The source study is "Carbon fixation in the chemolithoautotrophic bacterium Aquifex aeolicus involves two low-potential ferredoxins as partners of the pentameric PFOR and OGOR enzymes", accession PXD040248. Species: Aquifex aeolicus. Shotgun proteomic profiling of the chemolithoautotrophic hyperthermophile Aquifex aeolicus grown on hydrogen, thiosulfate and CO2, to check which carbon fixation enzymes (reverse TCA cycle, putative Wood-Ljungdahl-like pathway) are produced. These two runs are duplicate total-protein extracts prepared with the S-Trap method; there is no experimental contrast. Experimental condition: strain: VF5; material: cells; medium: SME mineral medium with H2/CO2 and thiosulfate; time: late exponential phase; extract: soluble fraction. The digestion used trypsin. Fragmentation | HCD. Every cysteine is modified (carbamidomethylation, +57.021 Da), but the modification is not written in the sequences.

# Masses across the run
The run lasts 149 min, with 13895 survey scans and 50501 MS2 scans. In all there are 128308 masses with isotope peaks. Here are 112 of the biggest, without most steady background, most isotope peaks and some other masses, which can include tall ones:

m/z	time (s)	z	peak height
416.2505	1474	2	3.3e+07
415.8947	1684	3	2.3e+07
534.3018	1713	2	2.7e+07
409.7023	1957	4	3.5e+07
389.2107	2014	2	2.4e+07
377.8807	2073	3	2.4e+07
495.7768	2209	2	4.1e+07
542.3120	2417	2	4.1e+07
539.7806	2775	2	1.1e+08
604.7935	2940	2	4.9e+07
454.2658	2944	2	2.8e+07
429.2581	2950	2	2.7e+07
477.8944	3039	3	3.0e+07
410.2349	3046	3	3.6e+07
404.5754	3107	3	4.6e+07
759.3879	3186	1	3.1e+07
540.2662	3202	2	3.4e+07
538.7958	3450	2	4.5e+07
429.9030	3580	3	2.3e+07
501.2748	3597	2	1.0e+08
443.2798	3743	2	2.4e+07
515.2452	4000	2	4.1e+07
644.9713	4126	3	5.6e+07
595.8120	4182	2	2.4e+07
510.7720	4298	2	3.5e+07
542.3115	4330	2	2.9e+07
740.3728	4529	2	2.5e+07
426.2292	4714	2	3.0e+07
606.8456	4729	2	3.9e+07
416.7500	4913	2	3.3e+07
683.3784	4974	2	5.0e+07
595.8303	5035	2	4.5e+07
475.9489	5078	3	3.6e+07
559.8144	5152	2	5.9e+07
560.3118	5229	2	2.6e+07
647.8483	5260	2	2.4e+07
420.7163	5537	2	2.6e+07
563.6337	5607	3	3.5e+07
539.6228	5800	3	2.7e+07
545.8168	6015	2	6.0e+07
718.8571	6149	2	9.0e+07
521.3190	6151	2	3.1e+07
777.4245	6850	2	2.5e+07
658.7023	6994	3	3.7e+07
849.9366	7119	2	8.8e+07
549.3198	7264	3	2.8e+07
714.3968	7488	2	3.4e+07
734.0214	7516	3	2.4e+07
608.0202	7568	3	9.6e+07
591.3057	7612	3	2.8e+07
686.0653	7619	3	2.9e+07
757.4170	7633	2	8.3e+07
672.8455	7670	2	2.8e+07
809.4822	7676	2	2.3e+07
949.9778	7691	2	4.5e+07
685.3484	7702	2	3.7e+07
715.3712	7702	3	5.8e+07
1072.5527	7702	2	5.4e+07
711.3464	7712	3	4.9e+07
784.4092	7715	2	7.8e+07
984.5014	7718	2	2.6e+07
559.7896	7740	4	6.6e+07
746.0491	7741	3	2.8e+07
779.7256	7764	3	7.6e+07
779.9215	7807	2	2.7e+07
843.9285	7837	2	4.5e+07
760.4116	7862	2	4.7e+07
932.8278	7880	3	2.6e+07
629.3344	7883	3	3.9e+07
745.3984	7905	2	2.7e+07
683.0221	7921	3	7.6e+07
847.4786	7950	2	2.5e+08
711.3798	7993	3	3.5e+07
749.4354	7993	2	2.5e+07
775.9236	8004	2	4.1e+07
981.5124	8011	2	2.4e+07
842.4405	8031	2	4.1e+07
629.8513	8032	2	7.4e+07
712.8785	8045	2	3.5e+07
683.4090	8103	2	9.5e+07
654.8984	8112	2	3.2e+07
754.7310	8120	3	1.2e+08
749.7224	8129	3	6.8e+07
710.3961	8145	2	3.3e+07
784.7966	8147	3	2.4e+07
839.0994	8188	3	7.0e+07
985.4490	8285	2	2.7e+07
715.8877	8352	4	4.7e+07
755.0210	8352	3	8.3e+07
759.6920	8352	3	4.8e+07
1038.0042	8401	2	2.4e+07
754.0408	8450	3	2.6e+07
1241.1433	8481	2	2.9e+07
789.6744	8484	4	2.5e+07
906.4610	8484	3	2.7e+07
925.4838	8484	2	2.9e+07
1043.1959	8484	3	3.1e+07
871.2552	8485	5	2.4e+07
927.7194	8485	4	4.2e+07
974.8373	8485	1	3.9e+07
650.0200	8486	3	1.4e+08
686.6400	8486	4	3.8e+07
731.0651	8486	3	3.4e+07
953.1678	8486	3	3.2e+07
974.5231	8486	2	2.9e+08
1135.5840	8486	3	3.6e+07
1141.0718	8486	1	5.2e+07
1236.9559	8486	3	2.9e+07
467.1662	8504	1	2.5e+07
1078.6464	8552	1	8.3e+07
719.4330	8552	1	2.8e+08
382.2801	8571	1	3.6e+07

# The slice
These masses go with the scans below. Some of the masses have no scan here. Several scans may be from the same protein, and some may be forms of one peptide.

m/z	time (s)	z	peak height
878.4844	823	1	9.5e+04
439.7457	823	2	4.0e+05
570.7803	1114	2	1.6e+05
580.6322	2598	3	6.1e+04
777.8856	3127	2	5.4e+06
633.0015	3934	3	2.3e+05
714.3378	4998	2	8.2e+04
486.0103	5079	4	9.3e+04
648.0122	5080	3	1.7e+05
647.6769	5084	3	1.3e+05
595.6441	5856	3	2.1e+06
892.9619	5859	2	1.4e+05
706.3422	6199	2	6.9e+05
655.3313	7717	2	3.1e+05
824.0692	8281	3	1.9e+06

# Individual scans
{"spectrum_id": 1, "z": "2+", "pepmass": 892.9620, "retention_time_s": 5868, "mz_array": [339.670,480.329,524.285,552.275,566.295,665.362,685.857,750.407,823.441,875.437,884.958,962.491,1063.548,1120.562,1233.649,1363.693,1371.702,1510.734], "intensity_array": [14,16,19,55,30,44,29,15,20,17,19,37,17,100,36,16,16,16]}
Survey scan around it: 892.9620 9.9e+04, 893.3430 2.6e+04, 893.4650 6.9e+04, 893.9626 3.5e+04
Call: TLAEHIGTPDIASGFQK, probability 99%
Protein: Isocitrate dehydrogenase [NADP] (icd, O67480)
Fragment matches:
524.285,a5
552.275,b5
566.295,y5
665.362,b6
685.857,y13^2
750.407,y7
823.441,b8
962.491,y9
1063.548,y10
1120.562,y11
1233.649,y12
1363.693,b14
1510.734,b15

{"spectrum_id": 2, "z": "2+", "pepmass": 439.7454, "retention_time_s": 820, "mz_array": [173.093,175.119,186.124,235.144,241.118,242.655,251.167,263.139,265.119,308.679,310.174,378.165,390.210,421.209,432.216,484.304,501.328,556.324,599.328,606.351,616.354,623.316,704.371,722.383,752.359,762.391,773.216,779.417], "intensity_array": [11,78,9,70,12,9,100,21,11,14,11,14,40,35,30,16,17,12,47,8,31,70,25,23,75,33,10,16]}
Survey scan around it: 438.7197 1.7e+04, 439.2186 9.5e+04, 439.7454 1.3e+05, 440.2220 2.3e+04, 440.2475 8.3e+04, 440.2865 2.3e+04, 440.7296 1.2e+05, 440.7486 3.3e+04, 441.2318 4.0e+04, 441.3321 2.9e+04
Call: VYDAVRR, probability 95%
Protein: Isocitrate dehydrogenase [NADP] (icd, O67480)
Fragment matches:
175.119,y1
235.144,a2
242.655,y4-NH3^2
251.167,y4^2
263.139,b2
308.679,y5^2
378.165,b3
390.210,y6^2
484.304,y4-NH3
501.328,y4
599.328,y5-NH3
616.354,y5
704.371,b6
762.391,y6-NH3
779.417,y6

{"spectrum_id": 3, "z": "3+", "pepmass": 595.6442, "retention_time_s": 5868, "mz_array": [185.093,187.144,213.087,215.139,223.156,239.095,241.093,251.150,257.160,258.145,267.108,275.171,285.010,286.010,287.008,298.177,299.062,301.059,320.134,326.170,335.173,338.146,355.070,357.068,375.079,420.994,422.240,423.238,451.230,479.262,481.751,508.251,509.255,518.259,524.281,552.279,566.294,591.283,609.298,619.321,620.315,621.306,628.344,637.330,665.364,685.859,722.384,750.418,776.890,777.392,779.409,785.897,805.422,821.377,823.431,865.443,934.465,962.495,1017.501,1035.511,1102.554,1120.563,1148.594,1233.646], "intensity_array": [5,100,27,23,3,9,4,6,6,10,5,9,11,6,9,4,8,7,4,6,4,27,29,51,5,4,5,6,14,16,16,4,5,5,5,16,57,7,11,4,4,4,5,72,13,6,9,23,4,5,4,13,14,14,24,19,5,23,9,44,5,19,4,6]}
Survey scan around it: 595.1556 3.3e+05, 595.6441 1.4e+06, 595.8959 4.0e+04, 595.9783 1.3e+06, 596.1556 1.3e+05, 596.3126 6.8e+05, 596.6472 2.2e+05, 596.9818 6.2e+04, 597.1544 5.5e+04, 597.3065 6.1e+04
The same neutral mass as scan 1, at another charge and at about the same time. The peaks in common include scan 1's b6, b8, y5, y7, y9, y11, y12 and y13^2.
Call: TLAEHIGTPDIASGFQK, probability 99%
Protein: Isocitrate dehydrogenase [NADP] (icd, O67480)
Fragment matches:
185.093,internal-PD-CO
187.144,a2
213.087,internal-PD
215.139,b2
223.156,internal-HI-CO
251.150,internal-HI
257.160,y2-H2O
258.145,y2-NH3
267.108,internal-EH
275.171,y2
320.134,internal-AEH-H2O
326.170,internal-PDI
338.146,internal-AEH
422.240,y3
451.230,internal-LAEH
479.262,y4
481.751,y9^2
509.255,b10-H2O^2
518.259,b10^2
524.281,a5
552.279,b5
566.294,y5
619.321,y6-H2O
637.330,y6
665.364,b6
685.859,y13^2
722.384,b7
750.418,y7
776.890,y15-H2O^2
777.392,y15-H2O^2 isotope
785.897,y15^2
805.422,b8-H2O
823.431,b8
865.443,y8
962.495,y9
1017.501,b10-H2O
1035.511,b10
1102.554,y11-H2O
1120.563,y11
1148.594,b11
1233.646,y12

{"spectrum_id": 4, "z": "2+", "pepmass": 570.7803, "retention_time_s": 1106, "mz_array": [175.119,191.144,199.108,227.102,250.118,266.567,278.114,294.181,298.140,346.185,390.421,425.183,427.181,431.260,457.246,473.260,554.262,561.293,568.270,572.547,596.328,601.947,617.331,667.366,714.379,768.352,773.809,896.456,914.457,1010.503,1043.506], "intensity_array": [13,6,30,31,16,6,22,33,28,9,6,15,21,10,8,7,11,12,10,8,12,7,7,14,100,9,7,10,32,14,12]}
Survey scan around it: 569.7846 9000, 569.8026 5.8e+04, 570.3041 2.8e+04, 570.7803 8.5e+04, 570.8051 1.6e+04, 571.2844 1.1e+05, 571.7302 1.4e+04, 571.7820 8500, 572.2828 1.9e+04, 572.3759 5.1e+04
Call: PEAEPGEGQVK, probability 99%
Protein: Isocitrate dehydrogenase [NADP] (icd, O67480)
Fragment matches:
199.108,a2
227.102,b2
298.140,b3
427.181,b4
431.260,y4
568.270,internal-PGEGQV
617.331,y6
714.379,y7
896.456,y9-H2O
914.457,y9
1043.506,y10

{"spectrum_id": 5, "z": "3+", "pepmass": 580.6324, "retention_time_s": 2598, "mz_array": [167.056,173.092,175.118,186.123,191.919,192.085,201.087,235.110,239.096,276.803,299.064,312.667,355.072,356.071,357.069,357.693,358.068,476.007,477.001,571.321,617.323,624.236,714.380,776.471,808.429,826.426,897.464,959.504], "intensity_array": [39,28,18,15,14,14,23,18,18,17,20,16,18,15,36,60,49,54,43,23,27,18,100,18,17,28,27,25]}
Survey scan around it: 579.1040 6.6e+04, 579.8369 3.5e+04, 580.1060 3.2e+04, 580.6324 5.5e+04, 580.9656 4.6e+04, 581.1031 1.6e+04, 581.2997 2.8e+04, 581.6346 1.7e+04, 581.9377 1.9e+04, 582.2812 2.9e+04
Against scan 4, this peptide measures about 599.33 Da heavier. Recurring here: scan 4's y6 and y7. Moved by the same mass: scan 4's b2 to 826.426 (b8 here), b3 to 897.464 (b9 here).
Call: GKVVTDPEAEPGEGQVK, probability 90%
Protein: Isocitrate dehydrogenase [NADP] (icd, O67480)
Fragment matches:
186.123,b2
357.693,y7^2
617.323,y6
714.380,y7
826.426,b8
897.464,b9

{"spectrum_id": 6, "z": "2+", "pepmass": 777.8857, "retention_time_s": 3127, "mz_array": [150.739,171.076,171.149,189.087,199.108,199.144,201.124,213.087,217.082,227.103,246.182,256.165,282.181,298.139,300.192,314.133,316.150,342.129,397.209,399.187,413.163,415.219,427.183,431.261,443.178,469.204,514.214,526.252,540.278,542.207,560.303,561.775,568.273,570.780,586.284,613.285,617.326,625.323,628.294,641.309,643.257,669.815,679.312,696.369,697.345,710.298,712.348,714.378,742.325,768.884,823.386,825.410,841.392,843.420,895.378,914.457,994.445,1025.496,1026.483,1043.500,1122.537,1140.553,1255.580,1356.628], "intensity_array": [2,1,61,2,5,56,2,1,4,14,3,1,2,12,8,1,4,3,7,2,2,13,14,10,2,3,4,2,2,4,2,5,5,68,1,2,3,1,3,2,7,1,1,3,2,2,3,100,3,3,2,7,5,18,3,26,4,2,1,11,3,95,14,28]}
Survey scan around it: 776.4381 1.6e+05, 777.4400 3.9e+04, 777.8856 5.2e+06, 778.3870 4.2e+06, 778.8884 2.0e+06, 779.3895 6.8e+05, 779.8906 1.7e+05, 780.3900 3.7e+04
Compared with scan 5, the neutral mass is about 185.12 Da lighter. Shared peaks include scan 5's y6 and y7. Shifted by that mass: that scan's b8 to 641.309 (b6 here), b9 to 712.348 (b7 here).
Call: VVTDPEAEPGEGQVK, probability 99%
Protein: Isocitrate dehydrogenase [NADP] (icd, O67480)
Fragment matches:
171.149,a2
189.087,internal-TD-CO
199.108,internal-PE-CO
199.144,b2
201.124,internal-VT
213.087,internal-DP
217.082,internal-TD
227.103,internal-PE
246.182,y2
282.181,b3-H2O
298.139,internal-PEA
300.192,b3
314.133,internal-TDP
316.150,internal-VTD
342.129,internal-DPE
397.209,b4-H2O
415.219,b4
427.183,internal-PEAE
431.261,y4
443.178,internal-TDPE
469.204,internal-PGEGQ
560.303,y5
561.775,y11-H2O^2
568.273,internal-PGEGQV
570.780,y11^2
617.326,y6
628.294,y12^2
641.309,b6
669.815,y13-H2O^2
696.369,y7-H2O
697.345,y7-NH3
712.348,b7
714.378,y7
768.884,precursor-H2O^2
823.386,b8-H2O
825.410,y8-H2O
841.392,b8
843.420,y8
914.457,y9
1025.496,y10-H2O
1026.483,y10-NH3
1043.500,y10
1122.537,y11-H2O
1140.553,y11
1255.580,y12
1356.628,y13

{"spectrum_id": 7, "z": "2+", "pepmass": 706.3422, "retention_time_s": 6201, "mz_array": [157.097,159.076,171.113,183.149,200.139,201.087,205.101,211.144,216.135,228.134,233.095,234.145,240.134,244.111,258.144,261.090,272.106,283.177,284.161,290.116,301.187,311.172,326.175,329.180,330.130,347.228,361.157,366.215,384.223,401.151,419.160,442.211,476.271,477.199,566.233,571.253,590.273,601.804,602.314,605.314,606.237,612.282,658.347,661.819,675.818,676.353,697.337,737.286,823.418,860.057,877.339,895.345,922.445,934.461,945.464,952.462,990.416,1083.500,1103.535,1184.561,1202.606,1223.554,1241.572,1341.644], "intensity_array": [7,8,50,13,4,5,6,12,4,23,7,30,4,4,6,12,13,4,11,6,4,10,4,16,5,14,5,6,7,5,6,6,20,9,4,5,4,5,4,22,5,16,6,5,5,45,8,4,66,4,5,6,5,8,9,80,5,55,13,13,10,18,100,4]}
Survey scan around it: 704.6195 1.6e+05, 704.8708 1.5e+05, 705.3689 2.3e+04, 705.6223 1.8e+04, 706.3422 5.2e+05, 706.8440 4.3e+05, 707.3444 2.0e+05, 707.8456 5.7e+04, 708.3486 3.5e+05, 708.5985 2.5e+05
Call: AVGTMEFAEEISK, probability 99%
Protein: Isocitrate dehydrogenase [NADP] (icd, O67480)
Fragment matches:
157.097,internal-VG
159.076,internal-GT
171.113,b2
200.139,a3
201.087,internal-AE
205.101,internal-TM-CO
216.135,y2-H2O
228.134,b3
233.095,internal-TM
234.145,y2
240.134,internal-VGT-H2O
258.144,internal-VGT
261.090,internal-ME
272.106,internal-GTM-H2O
290.116,internal-GTM
301.187,a4
311.172,b4-H2O
329.180,b4
330.130,internal-AEE
347.228,y3
419.160,internal-GTME
442.211,b5-H2O
476.271,y4
477.199,internal-EFAE
571.253,b6-H2O
605.314,y5
612.282,y11-H2O^2
658.347,y6-H2O
661.819,y12-H2O^2
676.353,y6
697.337,precursor-H2O^2
823.418,y7
952.462,y8
1083.500,y9
1223.554,y11-H2O
1241.572,y11

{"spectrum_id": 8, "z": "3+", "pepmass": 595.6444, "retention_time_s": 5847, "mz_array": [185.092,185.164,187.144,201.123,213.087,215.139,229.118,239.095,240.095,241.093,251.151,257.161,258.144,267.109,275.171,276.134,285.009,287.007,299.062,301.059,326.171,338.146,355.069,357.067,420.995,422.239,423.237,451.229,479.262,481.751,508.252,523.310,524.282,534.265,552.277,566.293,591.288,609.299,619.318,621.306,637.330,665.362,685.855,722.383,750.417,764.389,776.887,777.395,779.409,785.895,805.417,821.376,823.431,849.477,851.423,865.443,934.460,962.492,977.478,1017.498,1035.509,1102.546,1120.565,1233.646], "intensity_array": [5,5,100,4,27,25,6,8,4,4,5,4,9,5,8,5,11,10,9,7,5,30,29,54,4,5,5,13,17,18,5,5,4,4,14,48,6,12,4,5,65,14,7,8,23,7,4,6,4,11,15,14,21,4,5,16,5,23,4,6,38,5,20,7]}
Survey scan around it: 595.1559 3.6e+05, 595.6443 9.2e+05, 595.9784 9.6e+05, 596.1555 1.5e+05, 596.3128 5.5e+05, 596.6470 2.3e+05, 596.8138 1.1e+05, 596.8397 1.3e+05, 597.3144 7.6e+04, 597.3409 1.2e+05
Same precursor as scan 3 and at about the same time. The peaks in common include that scan's y7, y8, y9, y9^2, y11, y12, y13^2 and y15^2.
Call: TLAEHIGTPDIASGFQK, probability 99%
Protein: Isocitrate dehydrogenase [NADP] (icd, O67480)
Fragment matches:
185.092,internal-PD-CO
187.144,a2
201.123,internal-DI-CO
213.087,internal-PD
215.139,b2
229.118,internal-DI
251.151,internal-HI
257.161,y2-H2O
258.144,y2-NH3
267.109,internal-EH
275.171,y2
276.134,internal-FQ
326.171,internal-PDI
338.146,internal-AEH
422.239,y3
451.229,internal-LAEH
479.262,y4
481.751,y9^2
524.282,a5
534.265,b5-H2O
552.277,b5
566.293,y5
619.318,y6-H2O
637.330,y6
665.362,b6
685.855,y13^2
722.383,b7
750.417,y7
776.887,y15-H2O^2
777.395,y15-H2O^2 isotope
785.895,y15^2
805.417,b8-H2O
823.431,b8
865.443,y8
962.492,y9
1017.498,b10-H2O
1035.509,b10
1102.546,y11-H2O
1120.565,y11
1233.646,y12

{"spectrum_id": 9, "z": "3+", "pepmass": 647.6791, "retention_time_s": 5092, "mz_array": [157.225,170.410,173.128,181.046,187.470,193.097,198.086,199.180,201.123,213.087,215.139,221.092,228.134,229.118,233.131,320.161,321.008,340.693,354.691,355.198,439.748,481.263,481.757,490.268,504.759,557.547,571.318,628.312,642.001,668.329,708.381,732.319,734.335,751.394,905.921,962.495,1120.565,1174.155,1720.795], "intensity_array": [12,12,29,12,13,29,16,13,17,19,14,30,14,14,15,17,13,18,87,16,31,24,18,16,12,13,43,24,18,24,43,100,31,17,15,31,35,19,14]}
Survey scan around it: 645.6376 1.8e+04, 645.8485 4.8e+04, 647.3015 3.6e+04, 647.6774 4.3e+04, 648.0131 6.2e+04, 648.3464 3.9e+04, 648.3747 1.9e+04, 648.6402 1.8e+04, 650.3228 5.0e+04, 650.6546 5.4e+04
Against scan 8, this peptide measures about 156.10 Da heavier. The peaks in common include scan 8's y9, y9^2 and y11. Moved by the same mass: scan 8's b5 to 708.381 (b6 here).
Call: RTLAEHIGTPDIASGFQK, probability 90%
Protein: Isocitrate dehydrogenase [NADP] (icd, O67480)
Fragment matches:
354.691,b6^2
439.748,b8^2
481.263,b9-H2O^2
481.757,y9^2
490.268,b9^2
571.318,b5
642.001,precursor-NH3^3
708.381,b6
751.394,b15-H2O^2
962.495,y9
1120.565,y11

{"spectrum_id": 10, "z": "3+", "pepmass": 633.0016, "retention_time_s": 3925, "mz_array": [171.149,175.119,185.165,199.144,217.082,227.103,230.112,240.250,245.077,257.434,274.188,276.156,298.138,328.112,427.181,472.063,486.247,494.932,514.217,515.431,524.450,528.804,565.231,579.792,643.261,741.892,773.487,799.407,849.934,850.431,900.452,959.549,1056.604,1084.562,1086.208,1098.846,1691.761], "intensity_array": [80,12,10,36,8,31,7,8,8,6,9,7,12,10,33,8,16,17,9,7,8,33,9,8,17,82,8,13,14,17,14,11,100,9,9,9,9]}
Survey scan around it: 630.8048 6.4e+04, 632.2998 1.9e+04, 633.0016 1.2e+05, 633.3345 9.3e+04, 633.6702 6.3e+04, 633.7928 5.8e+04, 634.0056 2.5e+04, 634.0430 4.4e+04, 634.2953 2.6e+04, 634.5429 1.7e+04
Against scan 6, this peptide measures about 342.23 Da heavier. Recurring here: scan 6's b2. Shifted by that mass, divided by the ion's charge: scan 6's y4 to 773.487 (y7 here), y6 to 959.549 (y9 here), y7 to 1056.604 (y10 here), y11^2 to 741.892 (y14^2 here), y12^2 to 799.407 (y15^2 here).
Call: VVTDPEAEPGEGQVKLTK, probability 90%
Protein: Isocitrate dehydrogenase [NADP] (icd, O67480)
Fragment matches:
171.149,a2
199.144,b2
217.082,internal-TD
227.103,internal-PE
298.138,internal-PEA
427.181,internal-PEAE
528.804,y10^2
741.892,y14^2
773.487,y7
799.407,y15^2
849.934,y16^2
850.431,y16^2 isotope
959.549,y9
1056.604,y10

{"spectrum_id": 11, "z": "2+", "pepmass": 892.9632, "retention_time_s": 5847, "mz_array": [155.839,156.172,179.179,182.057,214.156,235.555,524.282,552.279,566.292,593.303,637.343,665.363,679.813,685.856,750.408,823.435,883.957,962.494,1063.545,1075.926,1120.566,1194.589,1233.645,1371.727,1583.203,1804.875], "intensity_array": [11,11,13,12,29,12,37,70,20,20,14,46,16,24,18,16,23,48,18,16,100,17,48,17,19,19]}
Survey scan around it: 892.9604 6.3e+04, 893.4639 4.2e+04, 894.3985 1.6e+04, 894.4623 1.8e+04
The same neutral mass as scan 8, at another charge and at about the same time. The peaks in common include that scan's b6, b8, y5, y7, y9, y11, y12 and y13^2.
Call: TLAEHIGTPDIASGFQK, probability 99%
Protein: Isocitrate dehydrogenase [NADP] (icd, O67480)
Fragment matches:
524.282,a5
552.279,b5
566.292,y5
665.363,b6
685.856,y13^2
750.408,y7
823.435,b8
883.957,precursor-H2O^2
962.494,y9
1063.545,y10
1120.566,y11
1233.645,y12

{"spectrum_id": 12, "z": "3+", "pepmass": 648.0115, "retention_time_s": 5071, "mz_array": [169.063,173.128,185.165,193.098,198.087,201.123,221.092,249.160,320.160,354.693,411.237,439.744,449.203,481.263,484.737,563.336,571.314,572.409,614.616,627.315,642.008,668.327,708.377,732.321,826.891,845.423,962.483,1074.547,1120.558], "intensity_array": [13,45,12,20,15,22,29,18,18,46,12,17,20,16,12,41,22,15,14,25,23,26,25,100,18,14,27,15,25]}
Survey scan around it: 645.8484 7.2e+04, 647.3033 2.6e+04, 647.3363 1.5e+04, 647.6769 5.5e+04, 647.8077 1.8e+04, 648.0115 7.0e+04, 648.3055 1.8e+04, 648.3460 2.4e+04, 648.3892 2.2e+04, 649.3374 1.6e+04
Call: RTLAEHIGTPDIASGFQK at M+1, probability 90%
Protein: Isocitrate dehydrogenase [NADP] (icd, O67480)
Fragment matches:
354.693,b6^2
411.237,b7^2
439.744,b8^2
481.263,b9-H2O^2
571.314,b5
642.008,precursor-NH3^3
708.377,b6
962.483,y9
1120.558,y11

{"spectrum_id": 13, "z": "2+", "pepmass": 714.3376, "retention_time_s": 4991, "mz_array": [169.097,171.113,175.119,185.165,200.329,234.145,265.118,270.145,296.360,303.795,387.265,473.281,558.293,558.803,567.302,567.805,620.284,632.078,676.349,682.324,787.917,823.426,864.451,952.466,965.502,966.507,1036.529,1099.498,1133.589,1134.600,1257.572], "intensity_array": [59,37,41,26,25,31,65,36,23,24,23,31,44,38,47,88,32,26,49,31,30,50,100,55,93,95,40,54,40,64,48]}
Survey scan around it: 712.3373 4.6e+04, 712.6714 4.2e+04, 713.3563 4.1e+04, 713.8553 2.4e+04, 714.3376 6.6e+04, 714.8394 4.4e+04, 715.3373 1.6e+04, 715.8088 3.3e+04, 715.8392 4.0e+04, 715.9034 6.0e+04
Compared with scan 7, the neutral mass is about 15.99 Da heavier. Recurring here: scan 7's b2, y2, y6, y7 and y8. Shifted by that mass: that scan's y9 to 1099.498, y11 to 1257.572.
Call: AVGTM[+15.9949]EFAEEISK, probability 99%
Protein: Isocitrate dehydrogenase [NADP] (icd, O67480)
Fragment matches:
171.113,b2
234.145,y2
620.284,y11-H2O^2
676.349,y6
823.426,y7
952.466,y8
1099.498,y9
1257.572,y11

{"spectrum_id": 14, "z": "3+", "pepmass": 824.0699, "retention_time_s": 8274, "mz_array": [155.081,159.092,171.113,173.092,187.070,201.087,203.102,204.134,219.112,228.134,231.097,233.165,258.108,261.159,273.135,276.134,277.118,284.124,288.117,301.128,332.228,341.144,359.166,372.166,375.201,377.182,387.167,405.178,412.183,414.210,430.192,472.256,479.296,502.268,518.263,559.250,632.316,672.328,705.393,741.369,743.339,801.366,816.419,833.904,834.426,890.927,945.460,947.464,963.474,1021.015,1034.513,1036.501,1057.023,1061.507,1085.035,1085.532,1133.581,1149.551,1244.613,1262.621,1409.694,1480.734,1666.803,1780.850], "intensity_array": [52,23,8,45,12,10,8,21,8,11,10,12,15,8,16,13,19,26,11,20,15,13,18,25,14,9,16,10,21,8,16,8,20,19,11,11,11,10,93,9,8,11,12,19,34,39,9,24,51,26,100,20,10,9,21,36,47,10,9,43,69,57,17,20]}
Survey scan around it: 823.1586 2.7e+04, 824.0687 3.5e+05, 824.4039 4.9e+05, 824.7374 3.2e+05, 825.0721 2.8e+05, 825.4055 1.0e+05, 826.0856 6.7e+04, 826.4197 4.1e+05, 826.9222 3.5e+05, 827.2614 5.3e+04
Call: ATEGAFINWAFEVAEEPEFKGK, probability 99%
Protein: Isocitrate dehydrogenase [NADP] (icd, O67480)
Fragment matches:
155.081,b2-H2O
159.092,immonium W
171.113,internal-VA
173.092,b2
187.070,internal-EG
201.087,internal-AE
203.102,internal-TE-CO
204.134,y2
219.112,internal-AF
228.134,internal-IN
231.097,internal-TE
233.165,internal-FI-CO
258.108,internal-EGA
261.159,internal-FI
273.135,internal-NW-CO
276.134,internal-GAF
277.118,internal-FE
284.124,b3-H2O
288.117,internal-TEG
301.128,internal-NW
332.228,y3
341.144,b4-H2O
372.166,internal-NWA
375.201,internal-FIN
405.178,internal-EGAF
412.183,b5-H2O
414.210,internal-INW
430.192,b5
479.296,y4
502.268,internal-PEFK
559.250,b6-H2O
672.328,b7-H2O
705.393,y6
816.419,y7-H2O
833.904,y14^2
834.426,y7
890.927,y15^2
945.460,y8-H2O
947.464,y16^2
963.474,y8
1021.015,y17^2
1034.513,y9
1061.507,b10
1085.035,y19^2
1085.532,y19^2 isotope
1133.581,y10
1149.551,y20^2
1244.613,y11-H2O
1262.621,y11
1409.694,y12
1480.734,y13
1666.803,y14
1780.850,y15

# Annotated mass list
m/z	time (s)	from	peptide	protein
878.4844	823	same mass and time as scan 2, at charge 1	VYDAVRR	icd
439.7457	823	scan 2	VYDAVRR	icd
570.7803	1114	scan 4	PEAEPGEGQVK	icd
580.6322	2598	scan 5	GKVVTDPEAEPGEGQVK	icd
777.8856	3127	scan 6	VVTDPEAEPGEGQVK	icd
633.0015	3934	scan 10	VVTDPEAEPGEGQVKLTK	icd
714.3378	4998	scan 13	AVGTM[+15.9949]EFAEEISK	icd
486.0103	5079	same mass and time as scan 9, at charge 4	RTLAEHIGTPDIASGFQK	icd
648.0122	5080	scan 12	RTLAEHIGTPDIASGFQK at M+1	icd
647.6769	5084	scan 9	RTLAEHIGTPDIASGFQK	icd
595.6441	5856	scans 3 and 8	TLAEHIGTPDIASGFQK	icd
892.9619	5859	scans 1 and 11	TLAEHIGTPDIASGFQK	icd
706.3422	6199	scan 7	AVGTMEFAEEISK	icd
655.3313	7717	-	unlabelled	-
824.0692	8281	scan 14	ATEGAFINWAFEVAEEPEFKGK	icd

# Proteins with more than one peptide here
- Scans 1, 2, 3, 4, 5, 6, 7, 8, 9, 10, 11, 12, 13 and 14: 9 peptides of Isocitrate dehydrogenase [NADP] (icd, O67480). These scans cover residues 245-284, 381-404 and 411-423 of its 426 residues.